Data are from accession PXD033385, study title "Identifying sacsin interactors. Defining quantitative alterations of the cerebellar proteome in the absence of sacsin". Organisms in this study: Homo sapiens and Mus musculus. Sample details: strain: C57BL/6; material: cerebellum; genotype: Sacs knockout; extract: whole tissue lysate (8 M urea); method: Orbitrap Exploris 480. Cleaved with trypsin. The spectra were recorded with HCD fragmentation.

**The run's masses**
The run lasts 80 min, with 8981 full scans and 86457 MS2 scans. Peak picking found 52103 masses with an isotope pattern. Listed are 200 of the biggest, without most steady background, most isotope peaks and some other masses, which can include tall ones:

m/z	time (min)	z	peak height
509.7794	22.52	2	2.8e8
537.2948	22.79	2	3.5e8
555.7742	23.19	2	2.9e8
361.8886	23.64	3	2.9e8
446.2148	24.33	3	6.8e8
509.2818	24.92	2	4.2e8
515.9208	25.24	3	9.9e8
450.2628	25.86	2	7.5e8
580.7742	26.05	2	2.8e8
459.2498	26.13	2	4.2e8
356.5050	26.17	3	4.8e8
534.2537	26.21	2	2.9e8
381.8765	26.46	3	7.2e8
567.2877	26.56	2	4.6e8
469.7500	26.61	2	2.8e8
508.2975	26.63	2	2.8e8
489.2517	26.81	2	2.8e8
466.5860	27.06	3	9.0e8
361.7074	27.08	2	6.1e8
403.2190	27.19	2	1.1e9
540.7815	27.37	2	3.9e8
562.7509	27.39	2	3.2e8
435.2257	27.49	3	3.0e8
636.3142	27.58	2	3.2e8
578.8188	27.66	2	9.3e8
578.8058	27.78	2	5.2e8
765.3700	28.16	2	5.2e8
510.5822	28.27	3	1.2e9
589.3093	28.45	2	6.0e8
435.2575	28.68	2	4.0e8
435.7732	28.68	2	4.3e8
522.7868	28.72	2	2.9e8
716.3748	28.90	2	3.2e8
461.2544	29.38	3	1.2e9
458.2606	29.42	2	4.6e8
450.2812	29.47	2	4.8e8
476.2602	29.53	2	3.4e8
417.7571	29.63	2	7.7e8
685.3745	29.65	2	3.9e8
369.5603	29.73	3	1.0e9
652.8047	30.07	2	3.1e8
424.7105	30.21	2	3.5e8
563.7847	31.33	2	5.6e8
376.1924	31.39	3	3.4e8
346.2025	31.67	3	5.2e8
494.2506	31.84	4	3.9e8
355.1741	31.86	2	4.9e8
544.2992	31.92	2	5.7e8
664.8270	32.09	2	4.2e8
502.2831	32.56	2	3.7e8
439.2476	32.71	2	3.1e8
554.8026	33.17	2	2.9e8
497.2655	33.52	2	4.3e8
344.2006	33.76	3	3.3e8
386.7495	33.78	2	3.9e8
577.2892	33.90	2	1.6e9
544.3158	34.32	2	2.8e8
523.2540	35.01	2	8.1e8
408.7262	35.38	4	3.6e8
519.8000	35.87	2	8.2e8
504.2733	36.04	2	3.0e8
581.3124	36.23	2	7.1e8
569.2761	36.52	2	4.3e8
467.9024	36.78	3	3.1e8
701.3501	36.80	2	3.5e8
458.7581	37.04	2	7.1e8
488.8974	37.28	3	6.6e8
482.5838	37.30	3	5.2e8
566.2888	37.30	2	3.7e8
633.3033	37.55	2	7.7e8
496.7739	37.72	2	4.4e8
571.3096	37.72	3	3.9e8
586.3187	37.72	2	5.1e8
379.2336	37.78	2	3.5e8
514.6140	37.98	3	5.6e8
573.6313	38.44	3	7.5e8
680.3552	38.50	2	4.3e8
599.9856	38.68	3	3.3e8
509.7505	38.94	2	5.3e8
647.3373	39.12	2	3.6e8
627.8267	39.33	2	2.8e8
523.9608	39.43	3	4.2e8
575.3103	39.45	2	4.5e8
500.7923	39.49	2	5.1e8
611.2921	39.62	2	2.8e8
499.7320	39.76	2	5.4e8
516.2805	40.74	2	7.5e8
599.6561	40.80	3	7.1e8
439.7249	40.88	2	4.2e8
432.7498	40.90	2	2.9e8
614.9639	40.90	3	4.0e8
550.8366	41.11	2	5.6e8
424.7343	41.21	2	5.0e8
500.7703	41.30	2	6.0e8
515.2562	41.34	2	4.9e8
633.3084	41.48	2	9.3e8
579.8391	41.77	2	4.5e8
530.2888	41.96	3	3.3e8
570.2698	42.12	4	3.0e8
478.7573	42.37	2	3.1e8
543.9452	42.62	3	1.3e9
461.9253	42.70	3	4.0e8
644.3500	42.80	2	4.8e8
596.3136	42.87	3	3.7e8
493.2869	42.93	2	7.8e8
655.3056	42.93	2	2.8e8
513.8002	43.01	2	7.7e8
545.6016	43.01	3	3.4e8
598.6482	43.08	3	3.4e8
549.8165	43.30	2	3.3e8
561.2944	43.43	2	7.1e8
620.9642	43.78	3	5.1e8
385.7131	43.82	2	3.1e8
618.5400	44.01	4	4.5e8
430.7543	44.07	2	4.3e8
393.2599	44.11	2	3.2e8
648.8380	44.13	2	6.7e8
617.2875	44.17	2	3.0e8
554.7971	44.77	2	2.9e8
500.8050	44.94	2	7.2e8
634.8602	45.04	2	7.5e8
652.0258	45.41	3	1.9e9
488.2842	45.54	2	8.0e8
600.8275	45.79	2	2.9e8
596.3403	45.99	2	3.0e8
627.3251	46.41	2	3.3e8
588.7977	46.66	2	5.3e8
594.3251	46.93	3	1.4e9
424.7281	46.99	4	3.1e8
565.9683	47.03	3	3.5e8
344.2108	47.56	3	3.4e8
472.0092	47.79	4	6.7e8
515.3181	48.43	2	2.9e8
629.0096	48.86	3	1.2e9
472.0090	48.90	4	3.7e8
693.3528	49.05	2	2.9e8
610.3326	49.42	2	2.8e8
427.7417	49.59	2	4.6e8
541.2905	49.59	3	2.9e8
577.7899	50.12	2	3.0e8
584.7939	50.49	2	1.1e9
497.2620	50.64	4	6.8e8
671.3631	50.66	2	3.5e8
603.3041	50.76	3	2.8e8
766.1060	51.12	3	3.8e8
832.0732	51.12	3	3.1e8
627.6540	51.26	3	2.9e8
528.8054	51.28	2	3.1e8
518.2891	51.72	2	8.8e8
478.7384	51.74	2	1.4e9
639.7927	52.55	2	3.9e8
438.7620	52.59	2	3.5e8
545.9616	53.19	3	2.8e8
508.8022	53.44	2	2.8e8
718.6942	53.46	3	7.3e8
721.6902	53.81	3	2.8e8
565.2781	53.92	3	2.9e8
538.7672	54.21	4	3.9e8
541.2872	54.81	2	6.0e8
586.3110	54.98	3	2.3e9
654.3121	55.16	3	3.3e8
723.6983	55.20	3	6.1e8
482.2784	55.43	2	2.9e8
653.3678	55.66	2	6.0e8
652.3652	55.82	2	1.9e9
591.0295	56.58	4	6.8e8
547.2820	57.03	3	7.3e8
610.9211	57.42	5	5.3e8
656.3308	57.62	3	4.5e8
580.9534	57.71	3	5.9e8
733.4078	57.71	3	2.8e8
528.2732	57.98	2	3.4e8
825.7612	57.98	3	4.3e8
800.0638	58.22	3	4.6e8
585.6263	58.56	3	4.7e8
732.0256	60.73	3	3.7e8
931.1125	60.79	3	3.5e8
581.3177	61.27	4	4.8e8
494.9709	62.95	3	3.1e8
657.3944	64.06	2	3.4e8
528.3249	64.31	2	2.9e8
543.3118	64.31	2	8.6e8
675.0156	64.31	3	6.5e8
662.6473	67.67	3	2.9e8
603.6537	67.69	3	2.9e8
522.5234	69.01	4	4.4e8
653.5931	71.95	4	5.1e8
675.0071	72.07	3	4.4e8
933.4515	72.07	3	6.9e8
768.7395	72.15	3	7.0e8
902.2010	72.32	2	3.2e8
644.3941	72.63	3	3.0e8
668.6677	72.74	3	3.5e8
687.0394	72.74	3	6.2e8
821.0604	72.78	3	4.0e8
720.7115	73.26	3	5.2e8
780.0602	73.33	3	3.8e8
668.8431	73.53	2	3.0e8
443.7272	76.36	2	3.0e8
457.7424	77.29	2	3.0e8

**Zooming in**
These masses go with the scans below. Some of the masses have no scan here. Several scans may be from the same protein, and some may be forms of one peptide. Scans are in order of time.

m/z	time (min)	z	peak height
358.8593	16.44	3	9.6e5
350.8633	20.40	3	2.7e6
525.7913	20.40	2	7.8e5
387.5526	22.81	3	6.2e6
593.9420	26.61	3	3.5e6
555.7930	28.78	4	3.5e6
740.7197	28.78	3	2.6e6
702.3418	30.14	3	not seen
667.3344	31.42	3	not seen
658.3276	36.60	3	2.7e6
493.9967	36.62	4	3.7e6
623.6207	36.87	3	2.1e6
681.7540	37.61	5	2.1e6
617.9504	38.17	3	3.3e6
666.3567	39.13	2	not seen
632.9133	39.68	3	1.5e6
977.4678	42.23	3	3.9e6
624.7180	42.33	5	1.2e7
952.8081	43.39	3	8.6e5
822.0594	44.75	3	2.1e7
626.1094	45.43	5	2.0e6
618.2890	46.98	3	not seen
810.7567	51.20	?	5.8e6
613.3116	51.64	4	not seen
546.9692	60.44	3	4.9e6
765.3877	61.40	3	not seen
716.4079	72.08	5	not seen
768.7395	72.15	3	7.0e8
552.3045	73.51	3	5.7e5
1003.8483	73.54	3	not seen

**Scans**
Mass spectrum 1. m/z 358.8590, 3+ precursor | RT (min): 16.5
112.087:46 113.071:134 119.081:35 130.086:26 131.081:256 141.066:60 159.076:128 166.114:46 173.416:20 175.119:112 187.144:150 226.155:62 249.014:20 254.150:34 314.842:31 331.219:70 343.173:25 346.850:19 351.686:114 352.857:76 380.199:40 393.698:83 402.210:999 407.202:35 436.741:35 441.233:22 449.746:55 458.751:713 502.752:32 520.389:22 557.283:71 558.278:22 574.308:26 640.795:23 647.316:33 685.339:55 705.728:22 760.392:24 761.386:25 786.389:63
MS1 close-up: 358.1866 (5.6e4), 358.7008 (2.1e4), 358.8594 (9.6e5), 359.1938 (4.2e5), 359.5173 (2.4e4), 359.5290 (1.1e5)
Possible peptides:
1) GTITQNERR | secure, 99%
From: Inositol 1,4,5-trisphosphate-gated calcium channel ITPR1 (Itpr1, P11881) (or a close relative)
Peak assignments: 112.087 imm. R-NH3; 131.081 a2; 141.066 b2-H2O; 159.076 b2; 166.114 y2++; 175.119 y1; 254.150 b3-H2O; 331.219 y2; 343.173 y5-NH3++; 351.686 y5++; 352.857 prec-H2O+++; 393.698 y6-NH3++; 402.210 y6++; 449.746 y7-H2O++; 458.751 y7++; 557.283 y4-NH3; 574.308 y4; 685.339 y5-NH3; 786.389 y6-NH3

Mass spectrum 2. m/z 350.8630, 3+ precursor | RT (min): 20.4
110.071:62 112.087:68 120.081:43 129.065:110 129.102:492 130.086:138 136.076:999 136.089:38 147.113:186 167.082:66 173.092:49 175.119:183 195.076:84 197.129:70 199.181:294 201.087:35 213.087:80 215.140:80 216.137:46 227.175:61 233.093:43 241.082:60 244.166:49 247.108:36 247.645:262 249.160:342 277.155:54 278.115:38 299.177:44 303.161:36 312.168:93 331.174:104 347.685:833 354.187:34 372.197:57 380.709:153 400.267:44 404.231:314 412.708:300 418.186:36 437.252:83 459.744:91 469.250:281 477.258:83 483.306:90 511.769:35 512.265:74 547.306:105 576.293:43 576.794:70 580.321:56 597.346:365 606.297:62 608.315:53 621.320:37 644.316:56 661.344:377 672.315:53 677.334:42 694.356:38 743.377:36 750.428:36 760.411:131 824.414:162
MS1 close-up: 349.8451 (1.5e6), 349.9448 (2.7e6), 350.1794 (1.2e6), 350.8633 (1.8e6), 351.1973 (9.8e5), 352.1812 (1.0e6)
Possible peptides:
1) ILYNM[Oxidation]RPK | secure, 99%
From: Inositol 1,4,5-trisphosphate-gated calcium channel ITPR1 (Itpr1, P11881)
Peak assignments: 112.087 imm. R-NH3; 129.102 y1-H2O; 130.086 y1-NH3; 136.076 imm. Y; 147.113 y1; 199.181 a2; 227.175 b2; 244.166 y2; 299.177 y5-CH4SO++; 331.174 y5++; 380.709 y6-CH4SO++; 400.267 y3; 412.708 y6++; 418.186 NM[Oxidation]R internal; 437.252 y7-CH4SO++; 469.250 y7++; 483.306 y4-CH4SO; 547.306 y4; 597.346 y5-CH4SO; 644.316 y5-NH3; 661.344 y5; 760.411 y6-CH4SO; 824.414 y6

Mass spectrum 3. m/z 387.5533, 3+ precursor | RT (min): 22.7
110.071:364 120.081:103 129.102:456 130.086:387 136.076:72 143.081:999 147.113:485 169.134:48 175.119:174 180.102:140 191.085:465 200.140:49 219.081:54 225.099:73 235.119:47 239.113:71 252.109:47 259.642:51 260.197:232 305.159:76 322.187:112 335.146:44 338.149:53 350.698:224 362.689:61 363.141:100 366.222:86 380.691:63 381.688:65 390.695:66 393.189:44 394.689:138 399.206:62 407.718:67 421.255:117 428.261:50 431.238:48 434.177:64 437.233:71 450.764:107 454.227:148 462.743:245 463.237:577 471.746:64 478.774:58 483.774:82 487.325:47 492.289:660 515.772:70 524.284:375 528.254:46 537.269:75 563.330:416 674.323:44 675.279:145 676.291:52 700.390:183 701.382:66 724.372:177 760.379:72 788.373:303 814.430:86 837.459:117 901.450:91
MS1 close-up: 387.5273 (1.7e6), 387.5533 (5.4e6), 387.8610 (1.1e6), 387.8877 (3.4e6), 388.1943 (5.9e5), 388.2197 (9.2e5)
Possible peptides:
1) LM[Oxidation]REQNILK | secure, 99%
From: Inositol 1,4,5-trisphosphate-gated calcium channel ITPR1 (Itpr1, P11881) (or a close relative)
Peak assignments: 129.102 y1-H2O; 130.086 y1-NH3; 147.113 y1; 260.197 y2; 366.222 prec-CH4SO+++; 394.689 b6++; 450.764 y7++; 487.325 y4; 515.772 y8-NH3++; 524.284 y8++; 528.254 b4-H2O; 674.323 b5; 724.372 b6-CH4SO; 760.379 a6; 788.373 b6; 837.459 b7-CH4SO; 901.450 b7
Likely co-fragmented peptide: SMQNHAAVFR, charge 3, m/z 387.53; its peaks: 175.119 y1; 219.081 b2; 322.187 y2; 421.255 y3; 492.289 y4; 563.330 y5; 700.390 y6; 814.430 y7

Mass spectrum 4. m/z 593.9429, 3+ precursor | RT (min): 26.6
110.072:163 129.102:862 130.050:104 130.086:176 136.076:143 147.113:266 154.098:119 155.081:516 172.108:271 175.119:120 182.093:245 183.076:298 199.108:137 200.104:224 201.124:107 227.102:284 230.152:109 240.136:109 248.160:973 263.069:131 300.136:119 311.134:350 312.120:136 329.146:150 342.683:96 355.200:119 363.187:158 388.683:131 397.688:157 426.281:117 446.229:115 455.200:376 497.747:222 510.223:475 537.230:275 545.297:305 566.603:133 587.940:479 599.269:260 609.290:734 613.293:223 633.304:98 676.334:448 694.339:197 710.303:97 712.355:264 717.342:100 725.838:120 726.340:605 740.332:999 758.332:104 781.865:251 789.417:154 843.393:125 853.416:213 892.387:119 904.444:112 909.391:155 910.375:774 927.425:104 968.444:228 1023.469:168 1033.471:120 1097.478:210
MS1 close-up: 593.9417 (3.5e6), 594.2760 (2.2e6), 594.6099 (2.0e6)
Possible peptides:
1) QAEPEKEDIMVM[Oxidation]DTK | secure, 99%
From: Inositol 1,4,5-trisphosphate-gated calcium channel ITPR1 (Itpr1, P11881)
Peak assignments: 129.102 y1-H2O; 130.086 y1-NH3; 147.113 y1; 172.108 a2; 182.093 b2-H2O; 183.076 b2-NH3; 199.108 EP-CO internal; 200.104 b2; 227.102 EP internal; 230.152 y2-H2O; 248.160 y2; 263.069 M[Oxidation]D internal; 311.134 b3-H2O; 312.120 b3-NH3; 329.146 b3; 355.200 PEK internal; 363.187 y3; 397.688 b7-H2O++; 455.200 b8-H2O++; 510.223 y4; 537.230 b5-H2O; 545.297 y5-CH4SO; 587.940 prec-H2O+++; 599.269 PEKED internal; 609.290 y5; 613.293 y10++; 676.334 y6-CH4SO; 694.339 y12-CH4SO++; 712.355 PEKEDI internal; 717.342 y12-H2O++; 726.340 y12++; 740.332 y6; 781.865 y13-H2O++; 789.417 y7-CH4SO; 853.416 y7; 904.444 y8-CH4SO; 909.391 b8-H2O; 910.375 b8-NH3; 968.444 y8; 1023.469 b9-NH3; 1097.478 y9

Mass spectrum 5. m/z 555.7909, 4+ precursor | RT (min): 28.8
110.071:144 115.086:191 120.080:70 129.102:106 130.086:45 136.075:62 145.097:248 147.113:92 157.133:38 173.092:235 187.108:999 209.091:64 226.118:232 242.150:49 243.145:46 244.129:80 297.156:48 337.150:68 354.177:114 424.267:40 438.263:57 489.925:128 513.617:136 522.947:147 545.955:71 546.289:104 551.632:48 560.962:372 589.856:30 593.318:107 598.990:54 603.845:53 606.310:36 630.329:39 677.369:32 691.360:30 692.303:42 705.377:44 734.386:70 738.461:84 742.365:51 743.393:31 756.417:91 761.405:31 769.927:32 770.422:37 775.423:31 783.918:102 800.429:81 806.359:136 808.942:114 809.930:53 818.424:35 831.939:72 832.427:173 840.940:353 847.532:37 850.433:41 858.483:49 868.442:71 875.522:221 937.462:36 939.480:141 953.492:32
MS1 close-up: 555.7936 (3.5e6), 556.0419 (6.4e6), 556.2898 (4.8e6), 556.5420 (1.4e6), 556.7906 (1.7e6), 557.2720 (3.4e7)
Possible peptides:
1) QRIGLLGHPPHM[Oxidation]NVNPQQPA | secure, 99%
From: Inositol 1,4,5-trisphosphate-gated calcium channel ITPR1 (Itpr1, P11881)
Peak assignments: 110.071 imm. H; 187.108 y2; 226.118 PQ internal; 297.156 y3-H2O; 354.177 PQQ internal; 438.263 b8++; 489.925 b13+++; 522.947 b14+++; 560.962 b15+++; 593.318 b16+++; 603.845 b11++; 677.369 b12++; 734.386 b13++; 738.461 b7; 783.918 b14++; 831.939 b15-H2O++; 832.427 b15-NH3++; 840.940 b15++; 875.522 b8; 953.492 b17++

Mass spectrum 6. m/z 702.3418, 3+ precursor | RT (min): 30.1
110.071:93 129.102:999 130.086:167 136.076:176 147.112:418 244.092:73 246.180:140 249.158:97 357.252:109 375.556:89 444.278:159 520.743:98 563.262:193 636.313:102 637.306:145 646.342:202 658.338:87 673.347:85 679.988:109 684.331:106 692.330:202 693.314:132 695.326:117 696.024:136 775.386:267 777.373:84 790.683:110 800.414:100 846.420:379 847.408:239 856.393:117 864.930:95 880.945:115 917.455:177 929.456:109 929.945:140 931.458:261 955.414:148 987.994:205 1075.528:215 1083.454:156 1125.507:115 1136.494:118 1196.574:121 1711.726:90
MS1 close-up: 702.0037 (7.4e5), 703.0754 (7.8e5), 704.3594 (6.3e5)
Possible peptides:
1) VSKDEVQNEGTAAESDSPLK isolated at M+1 | probable, 90%
From: Cell cycle and apoptosis regulator protein 2 (Ccar2, Q8VDP4)
Peak assignments: 129.102 y1-H2O; 130.086 y1-NH3; 147.112 y1; 357.252 y3; 444.278 y4; 646.342 y6; 658.338 b6; 775.386 y7; 846.420 y8; 917.455 y9; 1075.528 y11

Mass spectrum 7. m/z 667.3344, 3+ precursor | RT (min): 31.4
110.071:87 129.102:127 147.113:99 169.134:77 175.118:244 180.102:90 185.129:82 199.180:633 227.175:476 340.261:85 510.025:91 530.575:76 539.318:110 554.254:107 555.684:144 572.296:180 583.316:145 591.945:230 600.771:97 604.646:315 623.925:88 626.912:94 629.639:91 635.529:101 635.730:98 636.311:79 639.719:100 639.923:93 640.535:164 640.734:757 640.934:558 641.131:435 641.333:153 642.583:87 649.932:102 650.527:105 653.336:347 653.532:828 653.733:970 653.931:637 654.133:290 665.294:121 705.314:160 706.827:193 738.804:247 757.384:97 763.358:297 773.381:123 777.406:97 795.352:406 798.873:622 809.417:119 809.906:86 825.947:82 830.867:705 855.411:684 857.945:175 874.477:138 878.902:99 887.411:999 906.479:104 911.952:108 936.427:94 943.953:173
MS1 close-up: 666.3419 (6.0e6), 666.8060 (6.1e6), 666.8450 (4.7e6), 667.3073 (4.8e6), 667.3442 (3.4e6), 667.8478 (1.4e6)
Possible peptides:
1) LLLAIM[Oxidation]ESRHDSENAER | favoured, 70%
2) LLLALM[Oxidation]ESRHDSENAER | outside chance, 25%
From: Inositol 1,4,5-trisphosphate-gated calcium channel ITPR1 (Itpr1, P11881) (or a close relative)
Peak assignments for the first candidate: 110.071 imm. H; 175.118 y1; 199.180 a2; 227.175 b2; 340.261 b3; 591.945 y15+++; 600.771 y10++; 629.639 y16+++; 665.294 y11++; 705.314 y6; 738.804 y12++; 795.352 y13++; 798.873 y14-CH4SO++; 830.867 y14++; 855.411 y15-CH4SO++; 878.902 y15-NH3++; 887.411 y15++; 911.952 y16-CH4SO++; 943.953 y16++

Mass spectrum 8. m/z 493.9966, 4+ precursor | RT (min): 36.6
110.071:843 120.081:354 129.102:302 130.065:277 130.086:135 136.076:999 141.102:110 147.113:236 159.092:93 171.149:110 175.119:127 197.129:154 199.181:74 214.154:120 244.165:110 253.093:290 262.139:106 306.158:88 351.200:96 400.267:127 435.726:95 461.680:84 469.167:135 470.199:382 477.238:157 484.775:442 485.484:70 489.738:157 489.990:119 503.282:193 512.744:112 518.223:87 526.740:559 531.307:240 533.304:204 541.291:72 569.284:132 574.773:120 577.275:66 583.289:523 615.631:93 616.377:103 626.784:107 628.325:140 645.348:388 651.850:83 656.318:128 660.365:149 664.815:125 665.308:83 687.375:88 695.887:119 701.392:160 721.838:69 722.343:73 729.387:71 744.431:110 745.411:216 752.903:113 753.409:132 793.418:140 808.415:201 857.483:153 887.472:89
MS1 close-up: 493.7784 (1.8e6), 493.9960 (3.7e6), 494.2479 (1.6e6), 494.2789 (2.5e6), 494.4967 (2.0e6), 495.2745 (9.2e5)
Compared with scan 2, this peptide measures about 922.39 Da heavier. Recurring here: scan 2's y1, y2 and y3.
Possible peptides:
1) HDSENAERILYNMRPK | secure, 99%
From: Inositol 1,4,5-trisphosphate-gated calcium channel ITPR1 (Itpr1, P11881)
Peak assignments: 110.071 imm. H; 129.102 y1-H2O; 130.086 y1-NH3; 136.076 imm. Y; 147.113 y1; 244.165 y2; 253.093 b2; 400.267 y3; 461.680 b8-NH3++; 469.167 b4; 470.199 b8++; 489.738 prec-NH3++++; 489.990 prec-NH3++++ 13C; 518.223 b9-NH3++; 526.740 b9++; 531.307 y4; 574.773 b10-NH3++; 577.275 b14+++; 583.289 b10++; 628.325 y5-NH3; 645.348 y5; 651.850 y10-NH3++; 660.365 y10++; 664.815 b11++; 687.375 y11-NH3++; 695.887 y11++; 721.838 b12++; 722.343 b12++ 13C; 752.903 y12++; 753.409 y12++ 13C; 808.415 y6

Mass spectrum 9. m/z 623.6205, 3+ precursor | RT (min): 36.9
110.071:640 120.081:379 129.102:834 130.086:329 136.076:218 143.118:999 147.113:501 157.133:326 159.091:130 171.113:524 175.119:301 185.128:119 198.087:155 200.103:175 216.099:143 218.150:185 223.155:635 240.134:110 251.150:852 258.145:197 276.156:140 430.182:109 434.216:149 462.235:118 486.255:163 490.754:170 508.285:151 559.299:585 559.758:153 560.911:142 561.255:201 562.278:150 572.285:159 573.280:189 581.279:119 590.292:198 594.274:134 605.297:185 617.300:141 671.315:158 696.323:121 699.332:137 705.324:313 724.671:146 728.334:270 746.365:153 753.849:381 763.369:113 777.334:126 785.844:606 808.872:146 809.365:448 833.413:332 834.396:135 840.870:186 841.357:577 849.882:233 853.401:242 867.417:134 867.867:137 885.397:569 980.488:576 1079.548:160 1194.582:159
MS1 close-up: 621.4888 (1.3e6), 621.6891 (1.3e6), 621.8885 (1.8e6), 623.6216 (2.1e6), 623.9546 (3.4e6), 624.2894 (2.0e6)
Possible peptides:
1) VAQDNM[Oxidation]DVFKDQWEK | secure, 99%
From: Catenin alpha-2 (Ctnna2, Q61301)
Peak assignments: 120.081 imm. F; 129.102 y1-H2O; 130.086 y1-NH3; 143.118 a2; 147.113 y1; 159.091 imm. W; 171.113 b2; 200.103 AQ internal; 258.145 y2-H2O; 276.156 y2; 462.235 y3; 490.754 y7++; 572.285 y4-H2O; 590.292 y4; 671.315 y10++; 705.324 y5; 728.334 y11++; 753.849 y12-CH4SO++; 777.334 y12-NH3++; 785.844 y12++; 833.413 y6; 840.870 y13-H2O++; 841.357 y13-NH3++; 849.882 y13++; 853.401 y14-CH4SO++; 885.397 y14++; 980.488 y7; 1079.548 y8; 1194.582 y9

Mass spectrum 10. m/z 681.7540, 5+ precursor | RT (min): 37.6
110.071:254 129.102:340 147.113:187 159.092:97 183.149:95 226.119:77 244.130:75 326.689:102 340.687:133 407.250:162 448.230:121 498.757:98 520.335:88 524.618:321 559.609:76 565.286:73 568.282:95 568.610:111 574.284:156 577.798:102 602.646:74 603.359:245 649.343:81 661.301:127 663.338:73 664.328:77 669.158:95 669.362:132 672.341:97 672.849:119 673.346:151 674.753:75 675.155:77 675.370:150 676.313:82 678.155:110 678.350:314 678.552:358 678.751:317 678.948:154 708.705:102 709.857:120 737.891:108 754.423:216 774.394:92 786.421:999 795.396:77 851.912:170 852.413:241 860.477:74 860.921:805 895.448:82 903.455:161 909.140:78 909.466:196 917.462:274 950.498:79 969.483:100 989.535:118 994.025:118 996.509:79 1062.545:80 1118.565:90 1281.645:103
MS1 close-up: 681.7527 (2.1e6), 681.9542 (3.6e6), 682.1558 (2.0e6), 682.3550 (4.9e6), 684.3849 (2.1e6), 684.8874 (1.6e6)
Possible peptides:
1) LRHLC[Carbamidomethyl]TNTWVHSTNIPIDKEEEKPVM[Oxidation]LK | secure, 99%
From: Inositol 1,4,5-trisphosphate-gated calcium channel ITPR1 (Itpr1, P11881)
Peak assignments: 110.071 imm. H; 129.102 y1-H2O; 147.113 y1; 159.092 imm. W; 244.130 DK internal; 340.687 b5++; 407.250 b3; 448.230 b7++; 498.757 b8++; 520.335 b4; 524.618 y13+++; 574.284 b14+++; 603.359 y5; 663.338 b5-NH3; 672.341 y11-H2O++; 672.849 y11-NH3++; 673.346 y11-NH3++ 13C; 678.155 prec-H2O^5; 678.350 prec-NH3^5; 678.552 prec-NH3^5 13C; 678.751 prec-NH3^5 13C2; 678.948 prec-NH3^5 13C3; 708.705 y18+++; 709.857 b11++; 737.891 y12++; 754.423 y13-CH4SO++; 786.421 y13++; 795.396 b13-NH3++; 851.912 b14-H2O++; 852.413 b14-NH3++; 860.477 y7; 860.921 b14++; 895.448 b7; 909.140 y23+++; 917.462 b15++; 950.498 y16++; 989.535 y8; 994.025 y17++; 996.509 b8; 1062.545 y18++; 1118.565 y9; 1281.645 b10

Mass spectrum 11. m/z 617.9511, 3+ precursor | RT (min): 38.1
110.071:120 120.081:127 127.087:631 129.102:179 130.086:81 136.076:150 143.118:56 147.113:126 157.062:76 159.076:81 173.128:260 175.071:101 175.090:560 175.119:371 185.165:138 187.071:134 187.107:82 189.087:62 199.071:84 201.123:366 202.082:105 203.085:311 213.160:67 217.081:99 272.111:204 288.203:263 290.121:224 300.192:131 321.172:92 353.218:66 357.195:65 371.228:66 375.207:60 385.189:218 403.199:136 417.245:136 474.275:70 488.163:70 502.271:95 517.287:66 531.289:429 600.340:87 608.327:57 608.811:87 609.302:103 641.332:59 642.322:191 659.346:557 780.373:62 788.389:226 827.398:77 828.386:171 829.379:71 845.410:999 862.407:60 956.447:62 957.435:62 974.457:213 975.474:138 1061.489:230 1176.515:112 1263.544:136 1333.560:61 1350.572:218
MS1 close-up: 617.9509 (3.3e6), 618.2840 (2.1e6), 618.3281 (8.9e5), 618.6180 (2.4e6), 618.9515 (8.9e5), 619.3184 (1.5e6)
Possible peptides:
1) AMSLVSSDSEGEQNELR | secure, 99%
From: Inositol 1,4,5-trisphosphate-gated calcium channel ITPR1 (Itpr1, P11881)
Peak assignments: 157.062 SS-H2O internal; 159.076 EG-CO internal; 173.128 SL-CO internal; 175.071 SS internal; 175.090 a2; 175.119 y1; 185.165 LV-CO internal; 187.071 EG internal; 187.107 VS internal; 189.087 SE-CO internal; 199.071 SE-H2O internal; 201.123 SL internal; 203.085 b2; 213.160 LV internal; 217.081 SE internal; 288.203 y2; 300.192 SLV internal; 321.172 y5-H2O++; 375.207 a4; 385.189 b4-H2O; 403.199 b4; 417.245 y3; 474.275 a5; 502.271 b5; 531.289 y4; 641.332 y5-H2O; 642.322 y5-NH3; 659.346 y5; 788.389 y6; 827.398 y7-H2O; 828.386 y7-NH3; 845.410 y7; 956.447 y8-H2O; 957.435 y8-NH3; 974.457 y8; 1061.489 y9; 1176.515 y10; 1263.544 y11; 1333.560 y12-NH3; 1350.572 y12

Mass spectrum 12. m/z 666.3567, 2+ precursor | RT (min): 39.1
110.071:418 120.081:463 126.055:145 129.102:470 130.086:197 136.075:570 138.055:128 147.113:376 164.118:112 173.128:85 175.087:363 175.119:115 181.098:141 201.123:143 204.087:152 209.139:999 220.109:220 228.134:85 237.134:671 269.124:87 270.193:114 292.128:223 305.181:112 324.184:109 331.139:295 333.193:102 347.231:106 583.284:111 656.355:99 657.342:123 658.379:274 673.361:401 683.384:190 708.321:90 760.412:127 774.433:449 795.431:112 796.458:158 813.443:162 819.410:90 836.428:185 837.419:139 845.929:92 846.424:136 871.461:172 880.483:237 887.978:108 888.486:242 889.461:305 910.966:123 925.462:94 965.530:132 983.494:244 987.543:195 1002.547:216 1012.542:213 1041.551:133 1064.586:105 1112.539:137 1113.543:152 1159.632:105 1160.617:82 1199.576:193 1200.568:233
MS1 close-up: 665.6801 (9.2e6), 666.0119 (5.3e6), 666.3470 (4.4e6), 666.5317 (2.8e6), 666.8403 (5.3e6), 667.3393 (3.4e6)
Possible peptides: no confident match
Some peaks fit a peptide that may have been co-isolated: RIPQSTLSEFYPRDSAK, charge 3, m/z 665.68; its peaks: 147.113 y1; 270.193 b2; 305.181 y3; 673.361 y6; 683.384 b6; 836.428 y7; 983.494 y8; 1012.542 b9; 1112.539 y9; 1199.576 y10

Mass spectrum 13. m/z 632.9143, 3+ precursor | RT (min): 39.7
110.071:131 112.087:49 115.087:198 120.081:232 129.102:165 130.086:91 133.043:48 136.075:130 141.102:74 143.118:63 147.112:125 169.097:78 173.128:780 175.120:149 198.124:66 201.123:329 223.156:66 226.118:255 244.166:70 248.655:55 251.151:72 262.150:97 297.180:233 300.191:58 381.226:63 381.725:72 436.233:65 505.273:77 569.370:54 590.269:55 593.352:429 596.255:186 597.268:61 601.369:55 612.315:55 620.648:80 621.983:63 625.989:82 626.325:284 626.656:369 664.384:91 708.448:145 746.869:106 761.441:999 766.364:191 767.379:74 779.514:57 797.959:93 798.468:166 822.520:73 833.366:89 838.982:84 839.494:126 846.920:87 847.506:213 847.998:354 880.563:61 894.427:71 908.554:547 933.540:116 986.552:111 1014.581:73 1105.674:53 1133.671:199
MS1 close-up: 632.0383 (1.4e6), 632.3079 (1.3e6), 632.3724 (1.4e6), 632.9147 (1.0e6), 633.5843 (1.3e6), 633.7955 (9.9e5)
Possible peptides:
1) M[Oxidation]DGYSC[Carbamidomethyl]DGTQGIC[Carbamidomethyl]FGGR | probable, 90%
From: Disintegrin and metalloproteinase domain-containing protein 22 (Adam22, Q9R1V6)
Peak assignments: 112.087 imm. R-NH3; 120.081 imm. F; 133.043 imm. C(cam); 136.075 imm. Y; 175.120 y1; 436.233 y4; 596.255 y5; 766.364 y7; 894.427 y8
Likely co-fragmented peptide: SIVIRPLEPQPAPHLAR, charge 3, m/z 632.04; its peaks: 201.123 b2; 300.191 b3; 593.352 y5; 761.441 y7; 779.514 b7; 908.554 b8; 986.552 y9; 1133.671 b10

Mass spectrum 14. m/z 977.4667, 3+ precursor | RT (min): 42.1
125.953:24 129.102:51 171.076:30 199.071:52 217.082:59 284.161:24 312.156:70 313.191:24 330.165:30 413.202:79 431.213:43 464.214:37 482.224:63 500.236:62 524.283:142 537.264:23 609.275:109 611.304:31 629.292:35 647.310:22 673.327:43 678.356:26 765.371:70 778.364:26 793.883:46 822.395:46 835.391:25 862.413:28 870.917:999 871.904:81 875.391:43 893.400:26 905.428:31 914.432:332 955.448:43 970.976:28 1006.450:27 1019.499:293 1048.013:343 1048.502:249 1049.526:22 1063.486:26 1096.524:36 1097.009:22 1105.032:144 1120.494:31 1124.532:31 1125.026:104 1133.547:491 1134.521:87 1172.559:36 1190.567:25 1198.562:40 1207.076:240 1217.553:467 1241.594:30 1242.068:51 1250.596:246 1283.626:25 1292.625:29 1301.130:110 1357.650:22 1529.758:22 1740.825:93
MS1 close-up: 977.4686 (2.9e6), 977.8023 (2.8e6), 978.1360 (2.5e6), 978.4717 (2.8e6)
Possible peptides:
1) ESLTSFGNGPLSPGGPSKPGGGGGGPGSSSTSR | secure, 99%
From: Inositol 1,4,5-trisphosphate-gated calcium channel ITPR1 (Itpr1, P11881)
Peak assignments: 199.071 b2-H2O; 217.082 b2; 312.156 b3-H2O; 330.165 b3; 413.202 b4-H2O; 431.213 b4; 500.236 b5-H2O; 524.283 PGGPSK internal; 537.264 y5; 609.275 y15++; 647.310 b6-H2O; 673.327 y16++; 765.371 y18++; 778.364 y8; 793.883 y19++; 822.395 y20++; 835.391 y9; 862.413 y21-NH3++; 870.917 y21++; 875.391 b9-H2O; 893.400 b9; 905.428 y22-H2O++; 914.432 y22++; 970.976 y23++; 1006.450 y12; 1019.499 y24++; 1048.013 y25++; 1048.502 b24++; 1063.486 y13; 1096.524 y26-NH3++; 1105.032 y26++; 1120.494 y14; 1124.532 y27-H2O++; 1125.026 y27-NH3++; 1133.547 y27++; 1172.559 b12-H2O; 1190.567 b12; 1198.562 y28-NH3++; 1207.076 y28++; 1217.553 y15; 1241.594 y29-H2O++; 1242.068 y29-NH3++; 1250.596 y29++; 1301.130 y30++; 1357.650 y31++; 1740.825 y21

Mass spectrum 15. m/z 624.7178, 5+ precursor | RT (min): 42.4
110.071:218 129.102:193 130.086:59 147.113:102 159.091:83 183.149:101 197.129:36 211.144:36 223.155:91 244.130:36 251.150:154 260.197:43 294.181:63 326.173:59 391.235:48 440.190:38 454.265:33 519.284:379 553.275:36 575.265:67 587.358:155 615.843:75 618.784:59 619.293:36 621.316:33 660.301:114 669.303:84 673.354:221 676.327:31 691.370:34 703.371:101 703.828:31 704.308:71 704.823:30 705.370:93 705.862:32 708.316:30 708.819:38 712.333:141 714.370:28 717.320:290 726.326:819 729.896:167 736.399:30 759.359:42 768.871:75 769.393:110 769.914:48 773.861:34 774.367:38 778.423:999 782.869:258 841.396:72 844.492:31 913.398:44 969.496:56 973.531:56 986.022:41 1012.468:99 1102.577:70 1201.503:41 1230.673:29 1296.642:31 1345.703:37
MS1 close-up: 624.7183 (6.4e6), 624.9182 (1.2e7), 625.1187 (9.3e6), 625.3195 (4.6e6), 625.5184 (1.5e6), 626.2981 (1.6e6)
Possible peptides:
1) HLC[Carbamidomethyl]TNTWVHSTNIPIDKEEEKPVMLK | secure, 99%
From: Inositol 1,4,5-trisphosphate-gated calcium channel ITPR1 (Itpr1, P11881)
Peak assignments: 110.071 imm. H; 129.102 y1-H2O; 130.086 y1-NH3; 147.113 y1; 159.091 imm. W; 183.149 IP-CO internal; 197.129 PV internal; 211.144 IP internal; 223.155 a2; 244.130 DK internal; 251.150 b2; 260.197 y2; 294.181 y5++; 326.173 PID internal; 391.235 y3; 440.190 HSTN internal; 454.265 PIDK internal; 519.284 y13+++; 575.265 b9++; 587.358 y5; 615.843 y10++; 618.784 b10++; 621.316 prec-NH3^5; 660.301 b11-H2O++; 669.303 b11++; 673.354 y11++; 703.371 y18+++; 717.320 b12-H2O++; 726.326 b12++; 729.896 y12++; 736.399 y19+++; 759.359 b19+++; 769.914 y13-NH3++; 773.861 b13-H2O++; 774.367 b13-H2O++ 13C; 778.423 y13++; 782.869 b13++; 844.492 y7; 913.398 b7; 973.531 y8; 986.022 y17++; 1012.468 b8; 1102.577 y9; 1230.673 y10; 1345.703 y11

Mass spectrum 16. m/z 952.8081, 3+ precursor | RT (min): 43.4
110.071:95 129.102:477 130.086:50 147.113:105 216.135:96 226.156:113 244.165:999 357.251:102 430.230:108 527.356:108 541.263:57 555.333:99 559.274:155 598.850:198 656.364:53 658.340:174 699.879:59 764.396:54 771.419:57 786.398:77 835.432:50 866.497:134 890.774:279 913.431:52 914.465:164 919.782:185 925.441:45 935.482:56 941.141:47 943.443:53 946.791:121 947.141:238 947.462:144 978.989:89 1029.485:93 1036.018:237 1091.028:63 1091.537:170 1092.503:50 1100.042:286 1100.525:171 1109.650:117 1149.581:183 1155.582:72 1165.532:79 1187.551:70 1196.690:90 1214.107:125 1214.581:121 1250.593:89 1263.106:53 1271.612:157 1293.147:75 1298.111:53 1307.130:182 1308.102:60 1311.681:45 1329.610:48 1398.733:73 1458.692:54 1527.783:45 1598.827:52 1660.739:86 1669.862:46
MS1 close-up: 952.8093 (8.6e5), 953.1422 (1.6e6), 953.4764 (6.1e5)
Possible peptides:
1) VSKDEVQNEGTAAESDSPLKEDGLLPK | secure, 99%
From: Cell cycle and apoptosis regulator protein 2 (Ccar2, Q8VDP4)
Peak assignments: 129.102 y1-H2O; 130.086 y1-NH3; 147.113 y1; 216.135 SK internal; 226.156 y2-H2O; 244.165 y2; 357.251 y3; 430.230 b4; 527.356 y5; 541.263 b5-H2O; 555.333 y10++; 559.274 b5; 598.850 y11++; 656.364 y12++; 658.340 b6; 699.879 y13++; 764.396 y14++; 771.419 y7; 786.398 b7; 835.432 y16++; 890.774 y25+++; 914.465 y18++; 919.782 y26+++; 946.791 prec-H2O+++; 947.141 prec-NH3+++; 978.989 y19++; 1029.485 b9; 1036.018 y20++; 1091.028 y21-H2O++; 1091.537 y21-NH3++; 1100.042 y21++; 1109.650 y10; 1149.581 y22++; 1165.532 b22++; 1187.551 b11; 1196.690 y11; 1214.107 y23++; 1250.593 b24++; 1263.106 y24-NH3++; 1271.612 y24++; 1298.111 b25-H2O++; 1307.130 b25++; 1329.610 b13; 1398.733 y13; 1458.692 b14; 1527.783 y14; 1598.827 y15; 1660.739 b16; 1669.862 y16

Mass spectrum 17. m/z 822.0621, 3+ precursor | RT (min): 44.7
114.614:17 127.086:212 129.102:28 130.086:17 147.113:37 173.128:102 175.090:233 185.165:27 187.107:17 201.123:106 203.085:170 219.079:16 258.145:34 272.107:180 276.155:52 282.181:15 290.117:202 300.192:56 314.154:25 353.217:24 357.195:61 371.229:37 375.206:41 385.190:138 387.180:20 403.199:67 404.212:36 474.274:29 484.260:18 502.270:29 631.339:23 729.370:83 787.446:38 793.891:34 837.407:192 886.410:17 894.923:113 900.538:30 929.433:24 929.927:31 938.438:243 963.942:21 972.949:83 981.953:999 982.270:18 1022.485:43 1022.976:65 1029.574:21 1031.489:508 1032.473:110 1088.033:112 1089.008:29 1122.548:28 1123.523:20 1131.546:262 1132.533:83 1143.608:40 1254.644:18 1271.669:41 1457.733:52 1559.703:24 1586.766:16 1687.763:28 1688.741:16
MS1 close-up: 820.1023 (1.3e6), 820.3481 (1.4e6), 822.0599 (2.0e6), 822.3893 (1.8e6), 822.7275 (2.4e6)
Against scan 11, this peptide measures about 612.33 Da heavier. Shared peaks include scan 11's b2, b4 and b5. Shifted by that mass: that scan's y1 to 787.446 (y6 here), y3 to 1029.574 (y8 here), y4 to 1143.608 (y9 here), y5 to 1271.669 (y10 here), y7 to 1457.733 (y12 here).
Possible peptides:
1) AMSLVSSDSEGEQNELRNLQEK | secure, 99%
From: Inositol 1,4,5-trisphosphate-gated calcium channel ITPR1 (Itpr1, P11881)
Peak assignments: 129.102 y1-H2O; 130.086 y1-NH3; 147.113 y1; 173.128 SL-CO internal; 175.090 a2; 187.107 VS internal; 201.123 SL internal; 203.085 b2; 219.079 MS internal; 258.145 y2-H2O; 272.107 b3-H2O; 276.155 y2; 282.181 SLV-H2O internal; 290.117 b3; 300.192 SLV internal; 375.206 a4; 385.190 b4-H2O; 403.199 b4; 404.212 y3; 474.274 a5; 484.260 b5-H2O; 502.270 b5; 631.339 y5; 729.370 y12++; 787.446 y6; 793.891 y13++; 837.407 y14++; 886.410 y15-NH3++; 894.923 y15++; 929.433 y16-H2O++; 929.927 y16-NH3++; 938.438 y16++; 972.949 y17-H2O++; 981.953 y17++; 1022.976 y18-NH3++; 1029.574 y8; 1031.489 y18++; 1088.033 y19++; 1122.548 y20-H2O++; 1131.546 y20++; 1143.608 y9; 1254.644 y10-NH3; 1271.669 y10; 1457.733 y12; 1586.766 y13

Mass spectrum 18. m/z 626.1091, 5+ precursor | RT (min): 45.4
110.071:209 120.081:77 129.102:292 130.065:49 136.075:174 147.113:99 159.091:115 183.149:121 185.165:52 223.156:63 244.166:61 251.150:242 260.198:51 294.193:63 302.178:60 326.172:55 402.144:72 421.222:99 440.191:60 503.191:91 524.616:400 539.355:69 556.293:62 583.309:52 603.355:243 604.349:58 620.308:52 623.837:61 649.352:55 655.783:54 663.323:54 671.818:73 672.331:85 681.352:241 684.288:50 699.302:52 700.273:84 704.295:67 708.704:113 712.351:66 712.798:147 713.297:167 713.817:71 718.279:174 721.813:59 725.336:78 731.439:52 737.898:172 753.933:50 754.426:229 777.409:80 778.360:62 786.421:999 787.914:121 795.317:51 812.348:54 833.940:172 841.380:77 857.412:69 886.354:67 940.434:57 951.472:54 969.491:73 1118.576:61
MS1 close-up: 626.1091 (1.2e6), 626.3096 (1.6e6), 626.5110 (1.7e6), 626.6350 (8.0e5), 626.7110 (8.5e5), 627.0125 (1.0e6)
Against scan 15, the neutral mass is about 6.96 Da heavier. Shared peaks include that scan's b2, y1 and y2.
Possible peptides:
1) HLC[Trioxidation]TNTWVHSTNIPIDKEEEKPVM[Oxidation]LK | probable, 85%
2) HLC[Trioxidation]TNTWVHSTNIPIDKEEEKP[Oxidation]VMLK | outside chance, 5%
From: Inositol 1,4,5-trisphosphate-gated calcium channel ITPR1 (Itpr1, P11881)
Peak assignments for the first candidate: 110.071 imm. H; 129.102 y1-H2O; 147.113 y1; 159.091 imm. W; 223.156 a2; 251.150 b2; 260.198 y2; 302.178 y5++; 326.172 PID internal; 402.144 b3; 440.191 HSTN internal; 503.191 b4; 524.616 y13+++; 539.355 y5-CH4SO; 583.309 PIDKE internal; 603.355 y5; 623.837 y10++; 649.352 y11-CH4SO++; 655.783 b11-H2O++; 681.352 y11++; 700.273 b6-H2O; 708.704 y18+++; 712.351 PIDKEE internal; 712.798 b12-H2O++; 713.297 b12-NH3++; 718.279 b6; 721.813 b12++; 731.439 y6; 737.898 y12++; 754.426 y13-CH4SO++; 777.409 y13-H2O++; 778.360 b13++; 786.421 y13++; 886.354 b7-H2O; 1118.576 y9

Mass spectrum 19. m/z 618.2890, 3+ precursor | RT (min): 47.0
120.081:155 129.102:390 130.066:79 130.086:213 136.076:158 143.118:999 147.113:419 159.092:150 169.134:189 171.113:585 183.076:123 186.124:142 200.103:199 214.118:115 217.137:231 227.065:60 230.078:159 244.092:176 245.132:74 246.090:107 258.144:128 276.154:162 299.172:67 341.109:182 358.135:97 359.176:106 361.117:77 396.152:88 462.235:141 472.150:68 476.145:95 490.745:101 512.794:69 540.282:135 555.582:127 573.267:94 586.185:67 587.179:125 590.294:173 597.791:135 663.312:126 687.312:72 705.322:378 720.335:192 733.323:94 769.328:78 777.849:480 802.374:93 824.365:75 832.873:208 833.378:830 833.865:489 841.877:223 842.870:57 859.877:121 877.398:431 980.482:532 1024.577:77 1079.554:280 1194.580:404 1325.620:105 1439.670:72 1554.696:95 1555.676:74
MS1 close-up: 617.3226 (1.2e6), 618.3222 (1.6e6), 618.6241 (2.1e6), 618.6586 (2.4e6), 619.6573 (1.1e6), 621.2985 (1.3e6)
Compared with scan 9, this peptide measures about 15.99 Da lighter. Recurring here: that scan's y2, y3, y4, y5, y7, y7++, y8 and y9. Moved by the same mass, divided by the ion's charge: that scan's y10++ to 663.312, y11++ to 720.335, y12++ to 777.849, y13++ to 841.877, y14++ to 877.398.
Possible peptides:
1) VAQDNMDVFKDQWEK | secure, 99%
From: Catenin alpha-2 (Ctnna2, Q61301)
Peak assignments: 120.081 imm. F; 129.102 y1-H2O; 130.066 y2-NH3++; 130.086 y1-NH3; 143.118 a2; 147.113 y1; 159.092 imm. W; 171.113 b2; 200.103 AQ internal; 230.078 DN internal; 244.092 QD internal; 246.090 NM internal; 258.144 y2-H2O; 276.154 y2; 299.172 b3; 358.135 QDN internal; 361.117 DNM internal; 462.235 y3; 476.145 DNMD internal; 490.745 y7++; 540.282 y8++; 573.267 y4-NH3; 590.294 y4; 597.791 y9++; 663.312 y10++; 687.312 y5-H2O; 705.322 y5; 720.335 y11++; 769.328 y12-NH3++; 777.849 y12++; 832.873 y13-H2O++; 841.877 y13++; 877.398 y14++; 980.482 y7; 1079.554 y8; 1194.580 y9; 1325.620 y10; 1439.670 y11; 1554.696 y12

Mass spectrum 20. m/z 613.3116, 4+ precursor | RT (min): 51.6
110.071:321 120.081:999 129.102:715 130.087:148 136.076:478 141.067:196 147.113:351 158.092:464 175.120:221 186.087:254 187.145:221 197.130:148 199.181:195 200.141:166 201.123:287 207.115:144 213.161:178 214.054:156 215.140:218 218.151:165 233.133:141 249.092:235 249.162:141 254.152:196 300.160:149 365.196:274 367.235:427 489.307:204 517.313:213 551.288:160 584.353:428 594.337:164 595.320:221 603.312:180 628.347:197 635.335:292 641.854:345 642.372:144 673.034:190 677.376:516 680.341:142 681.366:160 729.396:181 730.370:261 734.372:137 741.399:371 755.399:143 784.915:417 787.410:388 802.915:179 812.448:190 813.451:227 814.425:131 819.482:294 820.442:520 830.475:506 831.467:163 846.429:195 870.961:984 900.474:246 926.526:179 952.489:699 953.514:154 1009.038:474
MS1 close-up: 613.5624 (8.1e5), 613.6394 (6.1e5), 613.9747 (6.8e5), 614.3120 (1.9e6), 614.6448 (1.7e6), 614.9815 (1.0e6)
Possible peptides:
1) NATM[Oxidation]LYTASQAFLRHPDVAATR | secure, 99%
From: Catenin alpha-2 (Ctnna2, Q61301)
Peak assignments: 110.071 imm. H; 120.081 imm. F; 136.076 imm. Y; 158.092 a2; 175.120 y1; 186.087 b2; 249.092 TM[Oxidation] internal; 365.196 y7++; 517.313 y5; 635.335 y17+++; 641.854 y11++; 673.034 y18+++; 677.376 y12++; 729.396 y7; 741.399 y13++; 784.915 y14++; 820.442 y15++; 870.961 y16++; 952.489 y17++; 1009.038 y18++

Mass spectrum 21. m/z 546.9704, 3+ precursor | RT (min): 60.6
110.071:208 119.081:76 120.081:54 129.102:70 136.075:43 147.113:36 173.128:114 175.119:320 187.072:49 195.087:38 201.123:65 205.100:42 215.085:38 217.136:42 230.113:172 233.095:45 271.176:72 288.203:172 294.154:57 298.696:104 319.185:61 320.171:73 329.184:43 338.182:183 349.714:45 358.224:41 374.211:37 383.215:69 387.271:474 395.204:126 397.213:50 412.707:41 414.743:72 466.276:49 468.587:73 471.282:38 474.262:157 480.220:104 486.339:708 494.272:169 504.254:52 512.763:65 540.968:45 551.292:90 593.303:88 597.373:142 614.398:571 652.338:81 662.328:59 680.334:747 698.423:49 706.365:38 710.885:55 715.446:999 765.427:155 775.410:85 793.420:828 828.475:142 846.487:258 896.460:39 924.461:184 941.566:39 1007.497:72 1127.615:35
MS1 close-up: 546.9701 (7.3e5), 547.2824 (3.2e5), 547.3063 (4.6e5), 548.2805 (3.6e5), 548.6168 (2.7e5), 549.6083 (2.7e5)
Possible peptides:
1) SIHGVGELMTQVVLR | secure, 99%
From: Inositol 1,4,5-trisphosphate-gated calcium channel ITPR1 (Itpr1, P11881)
Peak assignments: 110.071 imm. H; 173.128 a2; 175.119 y1; 187.072 GE internal; 195.087 HG internal; 201.123 b2; 205.100 MT-CO internal; 215.085 MT-H2O internal; 230.113 TQ internal; 233.095 MT internal; 271.176 y2-NH3; 288.203 y2; 294.154 HGV internal; 320.171 b3-H2O; 329.184 TQV internal; 338.182 b3; 349.714 y6-NH3++; 358.224 y6++; 387.271 y3; 395.204 b4; 397.213 b8++; 414.743 y7-H2O++; 466.276 a5; 471.282 y8-H2O++; 486.339 y4; 494.272 b5; 504.254 b10-H2O++; 540.968 prec-H2O+++; 551.292 b6; 597.373 y5-NH3; 614.398 y5; 652.338 a7; 662.328 b7-H2O; 680.334 b7; 698.423 y6-NH3; 710.885 y13-H2O++; 715.446 y6; 765.427 a8; 775.410 b8-H2O; 793.420 b8; 828.475 y7-H2O; 846.487 y7; 896.460 a9; 924.461 b9; 941.566 y8-H2O; 1007.497 b10-H2O; 1127.615 y10-H2O

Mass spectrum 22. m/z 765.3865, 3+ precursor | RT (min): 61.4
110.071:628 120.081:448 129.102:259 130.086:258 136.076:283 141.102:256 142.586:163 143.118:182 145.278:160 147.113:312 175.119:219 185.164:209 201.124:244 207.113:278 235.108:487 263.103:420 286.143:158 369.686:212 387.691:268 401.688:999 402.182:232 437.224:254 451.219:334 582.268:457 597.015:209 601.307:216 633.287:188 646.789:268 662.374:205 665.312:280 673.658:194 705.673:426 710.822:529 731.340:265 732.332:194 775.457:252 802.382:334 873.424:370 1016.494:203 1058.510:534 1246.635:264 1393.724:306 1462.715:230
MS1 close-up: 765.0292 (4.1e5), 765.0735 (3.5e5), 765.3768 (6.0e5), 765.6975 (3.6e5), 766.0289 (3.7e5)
Possible peptides:
1) M[Oxidation]RFVDHVFDEQVIDSLTVK | secure, 99%
From: Dolichyl-diphosphooligosaccharide--protein glycosyltransferase subunit 1 (Rpn1, Q91YQ5)
Peak assignments: 110.071 imm. H; 120.081 imm. F; 129.102 y1-H2O; 130.086 y1-NH3; 147.113 y1; 201.124 SL internal; 235.108 FD-CO internal; 263.103 FD internal; 401.688 b6++; 451.219 b3; 582.268 b9++; 601.307 b5-CH4SO; 646.789 b10++; 662.374 y6; 665.312 b5; 710.822 b11++; 775.457 y7; 1016.494 b17-NH3++; 1393.724 y12

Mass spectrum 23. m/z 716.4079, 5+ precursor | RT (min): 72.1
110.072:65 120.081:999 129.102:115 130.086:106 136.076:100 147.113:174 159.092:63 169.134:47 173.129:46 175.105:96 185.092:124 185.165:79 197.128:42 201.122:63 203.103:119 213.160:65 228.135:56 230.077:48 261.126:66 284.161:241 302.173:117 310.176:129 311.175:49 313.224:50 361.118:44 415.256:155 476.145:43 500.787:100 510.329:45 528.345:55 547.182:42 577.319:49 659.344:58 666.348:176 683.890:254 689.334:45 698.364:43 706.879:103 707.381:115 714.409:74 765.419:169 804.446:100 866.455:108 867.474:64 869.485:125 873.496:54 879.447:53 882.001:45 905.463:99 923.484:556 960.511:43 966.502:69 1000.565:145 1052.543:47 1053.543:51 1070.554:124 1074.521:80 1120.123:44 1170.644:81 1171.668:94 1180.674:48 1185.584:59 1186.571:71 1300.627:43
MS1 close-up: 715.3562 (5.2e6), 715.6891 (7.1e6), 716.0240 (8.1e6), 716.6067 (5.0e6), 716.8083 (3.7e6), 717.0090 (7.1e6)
Possible peptides:
1) IGGIGTVPVGRVETGILRPGMVVTFAPVNITTEVK | uncertain, 60%
2) anything else | uncertain, 40%
From: Elongation factor 1-alpha 2 (Eef1a2, P62631), if the peptide is right
Peak assignments: 120.081 imm. F; 129.102 y1-H2O; 130.086 y1-NH3; 147.113 y1; 228.135 b3; 500.787 y9++; 577.319 y5; 804.446 y7; 1000.565 y9; 1171.668 b24-H2O++; 1180.674 b24++
Likely co-fragmented peptide: TTVLLADMNDFGTVNEIYK, charge 3, m/z 715.36; its peaks: 203.103 b2; 302.173 b3; 310.176 y2; 415.256 b4; 666.348 y5; 714.409 b7; 765.419 y6; 923.484 y8; 1070.554 y9; 1074.521 b10; 1185.584 y10

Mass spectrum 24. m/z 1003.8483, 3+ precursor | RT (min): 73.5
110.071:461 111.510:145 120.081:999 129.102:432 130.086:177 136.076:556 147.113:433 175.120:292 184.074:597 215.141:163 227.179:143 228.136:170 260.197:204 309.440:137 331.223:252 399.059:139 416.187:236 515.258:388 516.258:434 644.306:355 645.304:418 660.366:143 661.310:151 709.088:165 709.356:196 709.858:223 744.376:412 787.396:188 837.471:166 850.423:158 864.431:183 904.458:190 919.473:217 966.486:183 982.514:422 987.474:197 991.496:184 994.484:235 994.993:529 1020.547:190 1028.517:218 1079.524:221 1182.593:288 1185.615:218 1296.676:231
Possible peptides: unassigned

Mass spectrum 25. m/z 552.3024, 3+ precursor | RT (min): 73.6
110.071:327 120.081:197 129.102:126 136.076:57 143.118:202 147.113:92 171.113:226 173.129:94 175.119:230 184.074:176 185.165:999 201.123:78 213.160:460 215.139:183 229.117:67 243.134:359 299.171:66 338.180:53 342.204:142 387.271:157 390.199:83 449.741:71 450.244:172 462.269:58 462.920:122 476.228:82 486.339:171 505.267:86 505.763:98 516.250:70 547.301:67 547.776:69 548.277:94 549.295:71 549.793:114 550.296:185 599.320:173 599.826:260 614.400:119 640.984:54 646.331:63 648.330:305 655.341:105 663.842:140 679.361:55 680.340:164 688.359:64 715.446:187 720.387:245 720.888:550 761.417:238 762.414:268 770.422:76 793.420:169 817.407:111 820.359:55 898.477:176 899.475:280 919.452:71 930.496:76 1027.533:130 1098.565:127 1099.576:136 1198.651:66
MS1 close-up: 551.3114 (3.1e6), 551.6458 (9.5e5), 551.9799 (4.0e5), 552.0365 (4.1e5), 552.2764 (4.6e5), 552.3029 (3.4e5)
Relative to scan 21, the neutral mass is about 16.00 Da heavier. The peaks in common include that scan's b3, b7, b8, y1, y3, y4, y5 and y6.
Possible peptides:
1) SIHGVGELM[Oxidation]TQVVLR | secure, 99%
From: Inositol 1,4,5-trisphosphate-gated calcium channel ITPR1 (Itpr1, P11881)
Peak assignments: 110.071 imm. H; 173.129 a2; 175.119 y1; 201.123 b2; 338.180 b3; 387.271 y3; 486.339 y4; 614.400 y5; 680.340 b7; 715.446 y6; 793.420 b8
Likely co-fragmented peptide: LVLEVAQHLGESTVR, charge 3, m/z 550.98; its peaks: 213.160 b2; 462.269 y4; 648.330 y6; 761.417 y7; 898.477 y8

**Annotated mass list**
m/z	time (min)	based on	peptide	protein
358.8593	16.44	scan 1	GTITQNERR	Itpr1 (or a close relative)
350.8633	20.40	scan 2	ILYNM[Oxidation]RPK	Itpr1
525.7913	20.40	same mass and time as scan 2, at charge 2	ILYNM[Oxidation]RPK	Itpr1
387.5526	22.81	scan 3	LM[Oxidation]REQNILK	Itpr1 (or a close relative)
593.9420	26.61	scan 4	QAEPEKEDIMVM[Oxidation]DTK	Itpr1
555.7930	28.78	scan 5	QRIGLLGHPPHM[Oxidation]NVNPQQPA	Itpr1
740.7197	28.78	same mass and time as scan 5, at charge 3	QRIGLLGHPPHM[Oxidation]NVNPQQPA	Itpr1
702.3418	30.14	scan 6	VSKDEVQNEGTAAESDSPLK isolated at M+1	Ccar2
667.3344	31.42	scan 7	LLLAIM[Oxidation]ESRHDSENAER (I or L uncertain)	Itpr1 (or a close relative)
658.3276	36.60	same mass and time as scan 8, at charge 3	HDSENAERILYNMRPK	Itpr1
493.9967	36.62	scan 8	HDSENAERILYNMRPK	Itpr1
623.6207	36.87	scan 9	VAQDNM[Oxidation]DVFKDQWEK	Ctnna2
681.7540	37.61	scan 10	LRHLC[Carbamidomethyl]TNTWVHSTNIPIDKEEEKPVM[Oxidation]LK	Itpr1
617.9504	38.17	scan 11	AMSLVSSDSEGEQNELR	Itpr1
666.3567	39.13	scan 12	not assigned	-
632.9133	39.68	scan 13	M[Oxidation]DGYSC[Carbamidomethyl]DGTQGIC[Carbamidomethyl]FGGR	Adam22
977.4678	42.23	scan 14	ESLTSFGNGPLSPGGPSKPGGGGGGPGSSSTSR	Itpr1
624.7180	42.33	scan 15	HLC[Carbamidomethyl]TNTWVHSTNIPIDKEEEKPVMLK	Itpr1
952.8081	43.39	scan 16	VSKDEVQNEGTAAESDSPLKEDGLLPK	Ccar2
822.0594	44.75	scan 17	AMSLVSSDSEGEQNELRNLQEK	Itpr1
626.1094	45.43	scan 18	HLC[Trioxidation]TNTWVHSTNIPIDKEEEKPVM[Oxidation]LK (site uncertain)	Itpr1
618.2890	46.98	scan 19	VAQDNMDVFKDQWEK	Ctnna2
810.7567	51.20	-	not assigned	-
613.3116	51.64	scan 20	NATM[Oxidation]LYTASQAFLRHPDVAATR	Ctnna2
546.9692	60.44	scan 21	SIHGVGELMTQVVLR	Itpr1
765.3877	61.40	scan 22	M[Oxidation]RFVDHVFDEQVIDSLTVK	Rpn1
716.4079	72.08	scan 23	IGGIGTVPVGRVETGILRPGMVVTFAPVNITTEVK (uncertain)	Eef1a2, if the peptide is right
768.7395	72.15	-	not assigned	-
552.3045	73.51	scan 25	SIHGVGELM[Oxidation]TQVVLR	Itpr1
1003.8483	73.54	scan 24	not assigned	-

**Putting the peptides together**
- Scans 1, 2, 3, 4, 5, 7, 8, 10, 11, 14, 15, 17, 18, 21 and 25: 13 peptides of Inositol 1,4,5-trisphosphate-gated calcium channel ITPR1 (Itpr1, P11881). These scans cover residues 390-417, 463-471, 509-517, 923-937, 957-971, 1754-1786, 2094-2118, 2679-2700 and 2730-2749 of its 2749 residues. 3 of the peptides could also come from a close relative.
- Scans 6 and 16: 2 peptides of Cell cycle and apoptosis regulator protein 2 (Ccar2, Q8VDP4). These scans cover residues 596-622 of its 922 residues.
- Scans 9, 19 and 20: 2 peptides of Catenin alpha-2 (Ctnna2, Q61301). These scans cover residues 216-237 and 477-491 of its 953 residues.